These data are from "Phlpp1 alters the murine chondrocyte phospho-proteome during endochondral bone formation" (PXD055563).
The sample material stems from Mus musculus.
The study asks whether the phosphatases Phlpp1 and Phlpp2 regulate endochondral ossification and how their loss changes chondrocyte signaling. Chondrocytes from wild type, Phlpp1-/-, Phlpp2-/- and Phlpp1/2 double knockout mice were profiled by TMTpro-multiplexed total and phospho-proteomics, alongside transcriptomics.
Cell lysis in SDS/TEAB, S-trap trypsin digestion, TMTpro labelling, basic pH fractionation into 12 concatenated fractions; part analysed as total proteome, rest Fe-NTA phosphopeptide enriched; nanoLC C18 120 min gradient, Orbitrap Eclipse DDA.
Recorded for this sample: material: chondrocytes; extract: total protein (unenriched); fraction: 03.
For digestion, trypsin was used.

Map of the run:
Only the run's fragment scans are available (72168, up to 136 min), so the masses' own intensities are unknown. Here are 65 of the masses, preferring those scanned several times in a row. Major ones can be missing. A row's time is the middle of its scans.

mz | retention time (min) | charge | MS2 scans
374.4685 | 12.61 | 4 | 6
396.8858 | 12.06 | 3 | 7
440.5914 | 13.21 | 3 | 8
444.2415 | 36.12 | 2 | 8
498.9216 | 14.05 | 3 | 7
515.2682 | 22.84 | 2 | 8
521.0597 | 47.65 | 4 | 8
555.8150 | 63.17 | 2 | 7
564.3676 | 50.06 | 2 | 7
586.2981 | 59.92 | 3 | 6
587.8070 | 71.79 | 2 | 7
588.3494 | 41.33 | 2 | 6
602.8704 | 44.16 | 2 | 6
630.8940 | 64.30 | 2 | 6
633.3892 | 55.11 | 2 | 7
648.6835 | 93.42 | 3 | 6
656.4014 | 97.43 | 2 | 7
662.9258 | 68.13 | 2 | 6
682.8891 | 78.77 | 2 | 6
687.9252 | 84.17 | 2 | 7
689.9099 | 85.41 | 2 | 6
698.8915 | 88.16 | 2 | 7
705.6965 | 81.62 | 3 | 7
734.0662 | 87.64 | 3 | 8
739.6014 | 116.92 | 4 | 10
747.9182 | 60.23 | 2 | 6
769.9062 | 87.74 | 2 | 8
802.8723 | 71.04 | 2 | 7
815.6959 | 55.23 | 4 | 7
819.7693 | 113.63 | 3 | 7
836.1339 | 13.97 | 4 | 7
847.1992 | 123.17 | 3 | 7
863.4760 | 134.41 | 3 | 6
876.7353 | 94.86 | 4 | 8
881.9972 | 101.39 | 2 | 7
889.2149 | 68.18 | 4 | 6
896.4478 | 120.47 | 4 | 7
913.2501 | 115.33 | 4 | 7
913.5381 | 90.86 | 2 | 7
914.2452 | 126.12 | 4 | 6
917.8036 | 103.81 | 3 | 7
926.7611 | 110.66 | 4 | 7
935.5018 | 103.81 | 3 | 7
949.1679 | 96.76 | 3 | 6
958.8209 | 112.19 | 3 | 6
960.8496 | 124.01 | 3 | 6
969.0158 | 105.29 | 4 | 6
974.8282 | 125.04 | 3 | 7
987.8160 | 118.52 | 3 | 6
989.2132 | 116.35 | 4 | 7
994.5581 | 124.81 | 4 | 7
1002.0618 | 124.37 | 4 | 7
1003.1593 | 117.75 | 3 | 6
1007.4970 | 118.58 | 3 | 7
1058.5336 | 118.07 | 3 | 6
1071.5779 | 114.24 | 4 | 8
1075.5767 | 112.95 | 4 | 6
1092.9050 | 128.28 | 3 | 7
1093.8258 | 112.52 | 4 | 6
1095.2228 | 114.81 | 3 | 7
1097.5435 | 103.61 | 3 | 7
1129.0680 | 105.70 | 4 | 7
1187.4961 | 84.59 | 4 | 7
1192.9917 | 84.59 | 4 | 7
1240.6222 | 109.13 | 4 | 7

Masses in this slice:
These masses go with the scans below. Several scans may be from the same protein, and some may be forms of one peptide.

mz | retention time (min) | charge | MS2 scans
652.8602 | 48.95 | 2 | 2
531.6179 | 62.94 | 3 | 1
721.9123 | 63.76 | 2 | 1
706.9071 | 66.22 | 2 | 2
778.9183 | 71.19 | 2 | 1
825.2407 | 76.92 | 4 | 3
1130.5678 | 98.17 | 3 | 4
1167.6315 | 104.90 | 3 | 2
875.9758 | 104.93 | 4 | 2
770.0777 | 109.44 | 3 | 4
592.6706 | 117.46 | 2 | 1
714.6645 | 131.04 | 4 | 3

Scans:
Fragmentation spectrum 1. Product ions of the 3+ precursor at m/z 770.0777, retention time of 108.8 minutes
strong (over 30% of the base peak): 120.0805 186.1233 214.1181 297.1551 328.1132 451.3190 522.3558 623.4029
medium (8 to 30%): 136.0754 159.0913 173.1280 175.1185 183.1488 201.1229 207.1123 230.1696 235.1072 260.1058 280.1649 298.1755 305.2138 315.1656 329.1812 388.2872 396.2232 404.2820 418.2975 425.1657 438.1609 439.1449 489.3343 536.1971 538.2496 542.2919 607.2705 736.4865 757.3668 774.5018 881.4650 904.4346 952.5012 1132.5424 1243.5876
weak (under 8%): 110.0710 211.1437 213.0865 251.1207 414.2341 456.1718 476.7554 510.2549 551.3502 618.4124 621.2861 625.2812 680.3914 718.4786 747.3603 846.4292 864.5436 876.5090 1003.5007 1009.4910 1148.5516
Best match: NVTVQPDDPISFMQLTAK[TMTpro]
Match confidence: confident
Source protein: Coatomer subunit beta (Copb1, Q9JIF7)
Ions assigned:
ion	m/z
F immonium	120.0805
int(VT-CO)	173.1280
int(PI-CO)	183.1488
a2	186.1233
int(VT)	201.1229
int(SF-CO)	207.1123
int(PI)	211.1437
int(PD)	213.0865
b2	214.1181
int(SF)	235.1072
int(MQ)	260.1058
int(PIS-H2O)	280.1649
b3-H2O	297.1551
int(PIS)	298.1755
intact tag	305.2138
b3	315.1656
int(PDD)	328.1132
int(TVQ)	329.1812
b4-H2O	396.2232
b4	414.2341
int(PDDP)	425.1657
y1	451.3190
int(QPDD)	456.1718
y2	522.3558
int(PDDPI)	538.2496
b5	542.2919
y3	623.4029
int(PDDPIS)	625.2812
y4-H2O	718.4786
y4	736.4865
y5	864.5436
b11-H2O	1148.5516

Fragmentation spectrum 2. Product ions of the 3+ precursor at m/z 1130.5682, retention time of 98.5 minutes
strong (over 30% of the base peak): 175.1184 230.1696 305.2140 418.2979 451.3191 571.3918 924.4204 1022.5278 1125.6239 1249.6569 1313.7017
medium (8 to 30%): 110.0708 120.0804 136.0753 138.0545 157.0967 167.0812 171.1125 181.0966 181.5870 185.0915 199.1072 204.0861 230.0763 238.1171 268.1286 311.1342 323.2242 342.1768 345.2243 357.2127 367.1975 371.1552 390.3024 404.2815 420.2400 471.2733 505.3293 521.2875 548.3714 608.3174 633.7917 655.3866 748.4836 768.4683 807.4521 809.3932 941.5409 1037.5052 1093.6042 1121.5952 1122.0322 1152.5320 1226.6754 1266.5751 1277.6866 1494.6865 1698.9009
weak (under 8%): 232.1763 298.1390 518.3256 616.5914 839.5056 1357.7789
Best match: [TMTpro]-DTSSNDIN[Deamidated]GGVEPTPSTVSTPSPSADLLGLR
Match confidence: confident
Source protein: AP-2 complex subunit alpha-1 (Ap2a1, P17426)
Ions assigned:
ion	m/z
y1	175.1184
int(N[Deamidated]GG)	230.0763
intact tag	305.2140
y3	345.2243
int(PSAD)	371.1552
b1	420.2400
y9^2	471.2733
b2	521.2875
y5	571.3918
b3	608.3174
b5	809.3932
b6	924.4204
y9	941.5409
b7	1037.5052
y11	1125.6239
b8	1152.5320
y12	1226.6754
b10	1266.5751
y13	1313.7017
b12	1494.6865

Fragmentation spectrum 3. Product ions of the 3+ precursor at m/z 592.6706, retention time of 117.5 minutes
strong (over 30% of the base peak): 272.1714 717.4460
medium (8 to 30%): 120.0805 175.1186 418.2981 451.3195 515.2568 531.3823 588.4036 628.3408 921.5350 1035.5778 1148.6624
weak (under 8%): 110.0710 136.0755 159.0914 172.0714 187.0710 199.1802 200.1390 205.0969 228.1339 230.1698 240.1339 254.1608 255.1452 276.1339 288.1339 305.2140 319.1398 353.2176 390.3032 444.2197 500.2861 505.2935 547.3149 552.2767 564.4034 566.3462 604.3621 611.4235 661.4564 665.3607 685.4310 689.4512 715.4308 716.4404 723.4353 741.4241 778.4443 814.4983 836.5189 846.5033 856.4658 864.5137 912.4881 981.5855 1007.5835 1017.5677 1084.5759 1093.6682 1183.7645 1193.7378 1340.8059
Best match: [TMTpro]-ILGEFGNLIAGDPR
Match confidence: confident
Source protein: AP-2 complex subunit alpha-1 (Ap2a1, P17426) (or a close relative)
Ions assigned:
ion	m/z
F immonium	120.0805
int(GN)	172.0714
y1	175.1186
int(GE)	187.0710
int(NL-CO)	200.1390
int(FG)	205.0969
int(NL)	228.1339
y2-H2O	254.1608
y2-NH3	255.1452
y2	272.1714
intact tag	305.2140
int(FGN)	319.1398
a1	390.3032
b1	418.2981
y4	444.2197
y5	515.2568
b2	531.3823
b3	588.4036
y6	628.3408
a4	689.4512
b4	717.4460
y7	741.4241
a5	836.5189
b5-H2O	846.5033
b5	864.5137
y9	912.4881
b6	921.5350
a7	1007.5835
b7-H2O	1017.5677
b7	1035.5778
b8	1148.6624

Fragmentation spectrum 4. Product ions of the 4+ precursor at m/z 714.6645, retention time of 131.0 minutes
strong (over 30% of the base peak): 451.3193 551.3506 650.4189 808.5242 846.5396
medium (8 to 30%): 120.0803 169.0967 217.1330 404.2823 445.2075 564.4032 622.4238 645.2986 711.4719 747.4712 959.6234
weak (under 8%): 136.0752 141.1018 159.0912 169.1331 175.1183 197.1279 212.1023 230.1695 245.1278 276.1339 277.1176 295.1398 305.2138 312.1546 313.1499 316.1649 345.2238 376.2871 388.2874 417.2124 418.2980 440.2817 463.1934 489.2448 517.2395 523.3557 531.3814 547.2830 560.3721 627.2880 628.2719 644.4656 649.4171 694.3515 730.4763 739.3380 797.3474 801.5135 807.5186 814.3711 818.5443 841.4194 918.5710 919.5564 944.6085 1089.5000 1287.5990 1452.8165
Best match: [TMTpro]-VFVPVLPAFEPNTGFQPFLK[TMTpro]
Match confidence: confident
Source protein: Tensin-2 (Tns2, Q8CGB6)
Ions assigned:
ion	m/z
F immonium	120.0803
int(PA-CO)	141.1018
int(PA)	169.0967
int(VP-CO)	169.1331
int(VP)	197.1279
int(PN)	212.1023
int(PF-CO)	217.1330
int(PF)	245.1278
int(FQ)	276.1339
int(FE)	277.1176
int(PNT-H2O)	295.1398
intact tag	305.2138
int(PNT)	313.1499
int(PAF)	316.1649
a1	376.2871
b1	404.2823
int(PAFE)	445.2075
y1	451.3193
int(PNTGF)	517.2395
a2	523.3557
b2	551.3506
y2	564.4032
a3	622.4238
int(PNTGFQ)	645.2986
b3	650.4189
y3	711.4719
b4	747.4712
y4	808.5242
a5	818.5443
b5	846.5396
y5-NH3	919.5564
b6	959.6234
y10	1452.8165

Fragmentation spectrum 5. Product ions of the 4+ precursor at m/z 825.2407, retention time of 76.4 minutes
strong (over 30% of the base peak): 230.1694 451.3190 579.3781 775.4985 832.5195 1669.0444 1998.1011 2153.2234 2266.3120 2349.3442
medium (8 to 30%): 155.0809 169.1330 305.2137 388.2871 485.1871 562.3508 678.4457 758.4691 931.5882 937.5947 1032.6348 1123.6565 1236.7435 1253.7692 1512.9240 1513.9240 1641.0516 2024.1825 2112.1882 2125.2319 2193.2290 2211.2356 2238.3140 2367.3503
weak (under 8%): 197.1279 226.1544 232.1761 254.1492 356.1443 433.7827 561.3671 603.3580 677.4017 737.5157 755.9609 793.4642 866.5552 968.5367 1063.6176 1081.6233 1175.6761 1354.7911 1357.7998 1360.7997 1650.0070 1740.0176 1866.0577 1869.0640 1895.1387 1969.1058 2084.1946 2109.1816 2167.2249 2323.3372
Best match: [TMTpro]-K[TMTpro]EAGELK[TMTpro]PEEEITVGPVQK[TMTpro]
Match confidence: confident
Source protein: Coatomer subunit beta (Copb1, Q9JIF7)
Ions assigned:
ion	m/z
int(GP)	155.0809
int(PV-CO)	169.1330
int(PV)	197.1279
int(VGP)	254.1492
intact tag	305.2137
int(PEE)	356.1443
b2^2	433.7827
y1	451.3190
int(PEEE)	485.1871
y2-H2O	561.3671
y2-NH3	562.3508
y2	579.3781
y3	678.4457
b1	737.5157
y4-NH3	758.4691
y4	775.4985
y5	832.5195
b2	866.5552
y6	931.5882
b3	937.5947
y7	1032.6348
b5	1123.6565
b13-NH3^2	1175.6761
b6	1236.7435
a7	1641.0516
b7	1669.0444
b9	1895.1387
b10	2024.1825
a11	2125.2319
b11	2153.2234
a12	2238.3140
b12	2266.3120
b13-H2O	2349.3442
b13	2367.3503

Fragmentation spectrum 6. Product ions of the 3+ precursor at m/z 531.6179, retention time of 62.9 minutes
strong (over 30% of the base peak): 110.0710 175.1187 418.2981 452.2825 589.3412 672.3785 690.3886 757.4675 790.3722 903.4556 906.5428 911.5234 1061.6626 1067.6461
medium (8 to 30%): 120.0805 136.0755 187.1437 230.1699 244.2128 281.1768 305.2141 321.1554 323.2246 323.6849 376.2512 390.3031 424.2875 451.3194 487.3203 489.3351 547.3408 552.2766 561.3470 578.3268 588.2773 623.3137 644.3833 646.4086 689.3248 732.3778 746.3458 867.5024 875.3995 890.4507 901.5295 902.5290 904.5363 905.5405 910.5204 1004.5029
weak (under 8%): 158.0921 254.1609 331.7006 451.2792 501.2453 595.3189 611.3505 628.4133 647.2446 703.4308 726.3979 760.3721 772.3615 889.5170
Best match: [TMTpro]-FHTITTSYYR
Match confidence: confident
Source protein: Ras-related protein Rab-10 (Rab10, P61027)
Ions assigned:
ion	m/z
H immonium	110.0710
F immonium	120.0805
Y immonium	136.0755
y1-NH3	158.0921
y1	175.1187
intact tag	305.2141
y2-NH3	321.1554
a1	424.2875
b1	452.2825
y3	501.2453
a2	561.3470
y4	588.2773
b2	589.3412
b3-H2O	672.3785
y5	689.3248
b3	690.3886
y6-H2O	772.3615
y6	790.3722
y7	903.4556
y8	1004.5029

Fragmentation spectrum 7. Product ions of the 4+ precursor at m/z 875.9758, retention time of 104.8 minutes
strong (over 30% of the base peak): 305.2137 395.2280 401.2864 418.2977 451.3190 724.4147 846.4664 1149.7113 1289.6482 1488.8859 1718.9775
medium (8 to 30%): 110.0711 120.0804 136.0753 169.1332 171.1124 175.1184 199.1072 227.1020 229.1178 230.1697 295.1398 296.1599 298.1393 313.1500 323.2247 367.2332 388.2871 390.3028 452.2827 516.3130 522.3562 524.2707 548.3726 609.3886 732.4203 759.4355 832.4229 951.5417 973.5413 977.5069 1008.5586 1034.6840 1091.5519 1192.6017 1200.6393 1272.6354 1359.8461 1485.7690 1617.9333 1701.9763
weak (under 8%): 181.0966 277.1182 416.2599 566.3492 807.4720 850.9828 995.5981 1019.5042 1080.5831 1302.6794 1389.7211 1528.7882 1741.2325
Best match: [TMTpro]-IPSK[TMTpro]DPLEETPEAPVPTNMSTAADLLR
Match confidence: confident
Source protein: Tensin-2 (Tns2, Q8CGB6)
Ions assigned:
ion	m/z
int(TP-CO)	171.1124
y1	175.1184
int(TP-H2O)	181.0966
int(TP)	199.1072
int(PE)	227.1020
int(DL)	229.1178
int(PTN-H2O)	295.1398
int(PEA)	298.1393
intact tag	305.2137
int(PTN)	313.1500
a1	390.3028
int(PVPT)	395.2280
y3	401.2864
b1	418.2977
y4	516.3130
b5-H2O^2	566.3492
int(PSK[TMTpro]D)	732.4203
y7	759.4355
y8	846.4664
b10-H2O^2	850.9828
y9	977.5069
b13^2	1008.5586
b4	1034.6840
y10	1091.5519
b5	1149.7113
y11	1192.6017
y12	1289.6482
b7	1359.8461
y14	1485.7690
b8	1488.8859
b9	1617.9333
b10	1718.9775

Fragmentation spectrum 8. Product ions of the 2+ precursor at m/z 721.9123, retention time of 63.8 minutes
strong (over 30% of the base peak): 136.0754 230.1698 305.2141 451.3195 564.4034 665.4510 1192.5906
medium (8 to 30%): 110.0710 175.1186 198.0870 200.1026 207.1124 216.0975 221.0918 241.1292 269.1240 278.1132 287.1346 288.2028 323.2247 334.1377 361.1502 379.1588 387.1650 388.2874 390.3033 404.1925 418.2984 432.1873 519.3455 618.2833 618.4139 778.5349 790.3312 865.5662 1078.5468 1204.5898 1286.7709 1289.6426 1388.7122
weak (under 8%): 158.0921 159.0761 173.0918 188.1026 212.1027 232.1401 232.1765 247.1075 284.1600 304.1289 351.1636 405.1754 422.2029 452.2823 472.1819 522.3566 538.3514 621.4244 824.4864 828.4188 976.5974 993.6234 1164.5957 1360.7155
Best match: YGGTAQSLTLK[TMTpro]
Match confidence: confident
Source protein: AP-2 complex subunit alpha-1 (Ap2a1, P17426)
Ions assigned:
ion	m/z
Y immonium	136.0754
int(GT)	159.0761
int(TA)	173.0918
int(QS-CO)	188.1026
int(QS-H2O)	198.0870
int(AQ)	200.1026
int(QS)	216.0975
b2	221.0918
int(AQS-H2O)	269.1240
b3	278.1132
int(AQS)	287.1346
intact tag	305.2141
a4	351.1636
b4-H2O	361.1502
b4	379.1588
b5-H2O	432.1873
y1	451.3195
y2	564.4034
y3	665.4510
y4	778.5349
y5	865.5662
y6-NH3	976.5974
y6	993.6234

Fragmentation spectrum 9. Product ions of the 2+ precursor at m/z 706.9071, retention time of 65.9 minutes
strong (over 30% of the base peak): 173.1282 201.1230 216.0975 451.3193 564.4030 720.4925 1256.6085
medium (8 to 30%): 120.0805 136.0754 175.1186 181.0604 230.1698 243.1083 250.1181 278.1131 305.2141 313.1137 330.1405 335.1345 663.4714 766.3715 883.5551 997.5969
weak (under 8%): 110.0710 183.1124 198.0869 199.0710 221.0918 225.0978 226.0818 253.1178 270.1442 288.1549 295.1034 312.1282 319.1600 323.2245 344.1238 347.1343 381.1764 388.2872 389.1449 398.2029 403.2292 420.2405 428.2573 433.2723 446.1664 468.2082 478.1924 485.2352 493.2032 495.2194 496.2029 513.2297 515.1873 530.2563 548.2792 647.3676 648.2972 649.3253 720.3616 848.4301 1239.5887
Best match: SLSQNYGVLK[TMTpro]
Match confidence: confident
Source protein: Peroxiredoxin-2 (Prdx2, Q61171)
Ions assigned:
ion	m/z
Y immonium	136.0754
a2	173.1282
b2-H2O	183.1124
int(SQ-H2O)	198.0869
b2	201.1230
int(SQ)	216.0975
int(YG)	221.0918
int(QN)	243.1083
int(NY-CO)	250.1181
b3-H2O	270.1442
int(NY)	278.1131
b3	288.1549
intact tag	305.2141
int(SQN-H2O)	312.1282
int(SQN)	330.1405
int(NYG)	335.1345
b4-H2O	398.2029
y1	451.3193
int(SQNY)	493.2032
b5-NH3	513.2297
b5	530.2563
y2	564.4030
y3	663.4714
y4	720.4925
y5	883.5551
y6	997.5969

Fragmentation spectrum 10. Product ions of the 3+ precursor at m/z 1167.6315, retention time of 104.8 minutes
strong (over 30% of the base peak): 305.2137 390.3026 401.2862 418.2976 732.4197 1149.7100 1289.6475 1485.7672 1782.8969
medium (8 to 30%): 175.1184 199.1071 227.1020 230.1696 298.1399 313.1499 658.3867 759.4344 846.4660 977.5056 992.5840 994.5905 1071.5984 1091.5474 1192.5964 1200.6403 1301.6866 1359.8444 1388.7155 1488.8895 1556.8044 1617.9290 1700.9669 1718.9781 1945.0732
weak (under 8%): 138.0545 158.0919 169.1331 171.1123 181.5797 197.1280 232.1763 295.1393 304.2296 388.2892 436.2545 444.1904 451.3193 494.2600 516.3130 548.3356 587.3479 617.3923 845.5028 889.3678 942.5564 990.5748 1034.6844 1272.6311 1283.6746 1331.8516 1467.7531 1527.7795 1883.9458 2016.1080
Same neutral mass as scan 7, in a different charge state and at about the same time. The peaks in common include that scan's y4, y7, y8, y9, y10, y11, y12 and y14.
Best match: [TMTpro]-IPSK[TMTpro]DPLEETPEAPVPTNMSTAADLLR
Match confidence: confident
Source protein: Tensin-2 (Tns2, Q8CGB6)
Ions assigned:
ion	m/z
y1-NH3	158.0919
int(PV-CO)	169.1331
int(TP-CO)	171.1123
y1	175.1184
int(PV)	197.1280
int(TP)	199.1071
int(PE)	227.1020
int(PTN-H2O)	295.1393
int(PEA)	298.1399
intact tag	305.2137
int(PTN)	313.1499
a1	390.3026
y3	401.2862
b1	418.2976
int(PTNM)	444.1904
int(PEAPV)	494.2600
y4	516.3130
int(K[TMTpro]D)	548.3356
y5	587.3479
int(PSK[TMTpro])	617.3923
y6	658.3867
int(PSK[TMTpro]D)	732.4197
y7	759.4344
y8	846.4660
int(PSK[TMTpro]DPL)	942.5564
y9	977.5056
b4	1034.6844
y10	1091.5474
b5	1149.7100
y11	1192.5964
y12-NH3	1272.6311
y12	1289.6475
a7	1331.8516
b7	1359.8444
y13	1388.7155
y14-H2O	1467.7531
y14	1485.7672
b8	1488.8895
y15	1556.8044
b9	1617.9290
b10-H2O	1700.9669
b10	1718.9781
y17	1782.8969
y18	1883.9458
b12	1945.0732
b13	2016.1080

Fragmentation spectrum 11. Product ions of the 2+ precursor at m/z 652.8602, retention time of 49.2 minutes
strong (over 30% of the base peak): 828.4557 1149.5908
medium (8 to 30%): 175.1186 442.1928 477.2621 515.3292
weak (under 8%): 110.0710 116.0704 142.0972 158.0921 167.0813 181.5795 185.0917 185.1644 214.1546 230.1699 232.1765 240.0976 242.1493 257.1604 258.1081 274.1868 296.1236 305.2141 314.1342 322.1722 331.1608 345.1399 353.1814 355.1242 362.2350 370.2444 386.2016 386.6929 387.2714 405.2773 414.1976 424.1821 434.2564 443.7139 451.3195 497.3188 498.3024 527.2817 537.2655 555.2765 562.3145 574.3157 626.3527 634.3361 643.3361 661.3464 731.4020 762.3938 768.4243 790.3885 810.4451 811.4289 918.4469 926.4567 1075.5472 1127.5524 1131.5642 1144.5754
Best match: [TMTpro]-GDPSEQLVR
Match confidence: confident
Source protein: Tensin-2 (Tns2, Q8CGB6)
Ions assigned:
ion	m/z
y1-NH3	158.0921
int(PS-H2O)	167.0813
y1	175.1186
int(PS)	185.0917
int(QL-CO)	214.1546
int(EQ-H2O)	240.0976
int(QL)	242.1493
y2-NH3	257.1604
int(EQ)	258.1081
y2	274.1868
int(PSE-H2O)	296.1236
intact tag	305.2141
int(PSE)	314.1342
int(SEQ)	345.1399
b1	362.2350
y3-NH3	370.2444
y3	387.2714
int(PSEQ)	442.1928
b2	477.2621
y4-H2O	497.3188
y4-NH3	498.3024
y4	515.3292
int(PSEQL)	555.2765
b3	574.3157
b4-H2O	643.3361
b4	661.3464
y6	731.4020
a5	762.3938
b5	790.3885
y7-H2O	810.4451
y7-NH3	811.4289
y7	828.4557
b6	918.4469
y8-NH3	926.4567

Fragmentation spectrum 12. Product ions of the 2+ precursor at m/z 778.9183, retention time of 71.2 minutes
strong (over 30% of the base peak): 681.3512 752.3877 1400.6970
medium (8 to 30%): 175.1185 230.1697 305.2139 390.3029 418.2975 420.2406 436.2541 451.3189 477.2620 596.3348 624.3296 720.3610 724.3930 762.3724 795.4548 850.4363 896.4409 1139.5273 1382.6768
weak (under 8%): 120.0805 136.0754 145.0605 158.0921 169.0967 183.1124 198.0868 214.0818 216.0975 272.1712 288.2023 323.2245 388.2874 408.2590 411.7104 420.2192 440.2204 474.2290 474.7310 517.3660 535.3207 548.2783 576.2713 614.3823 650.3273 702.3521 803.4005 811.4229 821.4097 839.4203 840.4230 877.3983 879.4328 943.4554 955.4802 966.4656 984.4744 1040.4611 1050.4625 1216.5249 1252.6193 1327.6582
Best match: [TMTpro]-IVYDVSGAASDR
Match confidence: confident
Source protein: Coatomer subunit beta (Copb1, Q9JIF7)
Ions assigned:
ion	m/z
Y immonium	136.0754
y1-NH3	158.0921
y1	175.1185
intact tag	305.2139
a1	390.3029
b1	418.2975
b2	517.3660
y6	576.2713
y8	762.3724
b4	795.4548
y9	877.3983
y10	1040.4611
y11	1139.5273

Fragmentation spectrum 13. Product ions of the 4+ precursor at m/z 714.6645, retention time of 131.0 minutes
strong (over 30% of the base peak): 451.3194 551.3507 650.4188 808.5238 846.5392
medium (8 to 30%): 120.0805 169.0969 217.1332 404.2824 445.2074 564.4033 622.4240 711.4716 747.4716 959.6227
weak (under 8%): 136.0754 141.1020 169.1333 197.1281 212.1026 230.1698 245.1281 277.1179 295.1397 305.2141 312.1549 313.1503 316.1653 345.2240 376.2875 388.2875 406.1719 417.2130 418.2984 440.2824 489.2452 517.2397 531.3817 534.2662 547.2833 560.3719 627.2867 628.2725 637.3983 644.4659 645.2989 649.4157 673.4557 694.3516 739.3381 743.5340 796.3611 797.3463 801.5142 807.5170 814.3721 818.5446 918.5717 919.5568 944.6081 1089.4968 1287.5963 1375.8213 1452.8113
Same precursor as scan 4 and at about the same time. The peaks in common include that scan's b4, b5, b6, y1, y2, y3, y4 and y10.
Best match: [TMTpro]-VFVPVLPAFEPNTGFQPFLK[TMTpro]
Match confidence: confident
Source protein: Tensin-2 (Tns2, Q8CGB6)
Ions assigned:
ion	m/z
F immonium	120.0805
int(PA-CO)	141.1020
int(PA)	169.0969
int(VP-CO)	169.1333
int(VP)	197.1281
int(PN)	212.1026
int(PF-CO)	217.1332
int(PF)	245.1281
int(FE)	277.1179
int(PNT-H2O)	295.1397
intact tag	305.2141
int(PNT)	313.1503
int(PAF)	316.1653
a1	376.2875
b1	404.2824
int(PAFE)	445.2074
y1	451.3194
int(PNTGF)	517.2397
b2	551.3507
y2	564.4033
a3	622.4240
int(PNTGFQ)	645.2989
b3	650.4188
y3	711.4716
b4	747.4716
y4	808.5238
a5	818.5446
b5	846.5392
y5-NH3	919.5568
b6	959.6227
y10	1452.8113

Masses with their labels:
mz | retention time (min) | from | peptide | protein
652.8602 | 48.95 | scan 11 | [TMTpro]-GDPSEQLVR | Tns2
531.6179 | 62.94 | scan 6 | [TMTpro]-FHTITTSYYR | Rab10
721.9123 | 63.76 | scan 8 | YGGTAQSLTLK[TMTpro] | Ap2a1
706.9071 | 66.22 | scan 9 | SLSQNYGVLK[TMTpro] | Prdx2
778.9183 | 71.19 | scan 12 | [TMTpro]-IVYDVSGAASDR | Copb1
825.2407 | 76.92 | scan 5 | [TMTpro]-K[TMTpro]EAGELK[TMTpro]PEEEITVGPVQK[TMTpro] | Copb1
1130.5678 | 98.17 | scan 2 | [TMTpro]-DTSSNDIN[Deamidated]GGVEPTPSTVSTPSPSADLLGLR | Ap2a1
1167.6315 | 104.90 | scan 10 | [TMTpro]-IPSK[TMTpro]DPLEETPEAPVPTNMSTAADLLR | Tns2
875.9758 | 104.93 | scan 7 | [TMTpro]-IPSK[TMTpro]DPLEETPEAPVPTNMSTAADLLR | Tns2
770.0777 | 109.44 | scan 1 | NVTVQPDDPISFMQLTAK[TMTpro] | Copb1
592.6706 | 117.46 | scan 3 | [TMTpro]-ILGEFGNLIAGDPR | Ap2a1 (or a close relative)
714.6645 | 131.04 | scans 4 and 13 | [TMTpro]-VFVPVLPAFEPNTGFQPFLK[TMTpro] | Tns2

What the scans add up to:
- Scans 1, 5 and 12: 3 peptides of Coatomer subunit beta (Copb1, Q9JIF7). These scans cover residues 495-513, 662-679 and 803-814 of its 953 residues.
- Scans 2, 3 and 8: 3 peptides of AP-2 complex subunit alpha-1 (Ap2a1, P17426). These scans cover residues 503-516, 634-664 and 846-856 of its 977 residues. 1 of the peptides could also come from a close relative.
- Scans 4, 7, 10, 11 and 13: 3 peptides of Tensin-2 (Tns2, Q8CGB6). These scans cover residues 307-326, 1183-1191 and 1236-1262 of its 1400 residues.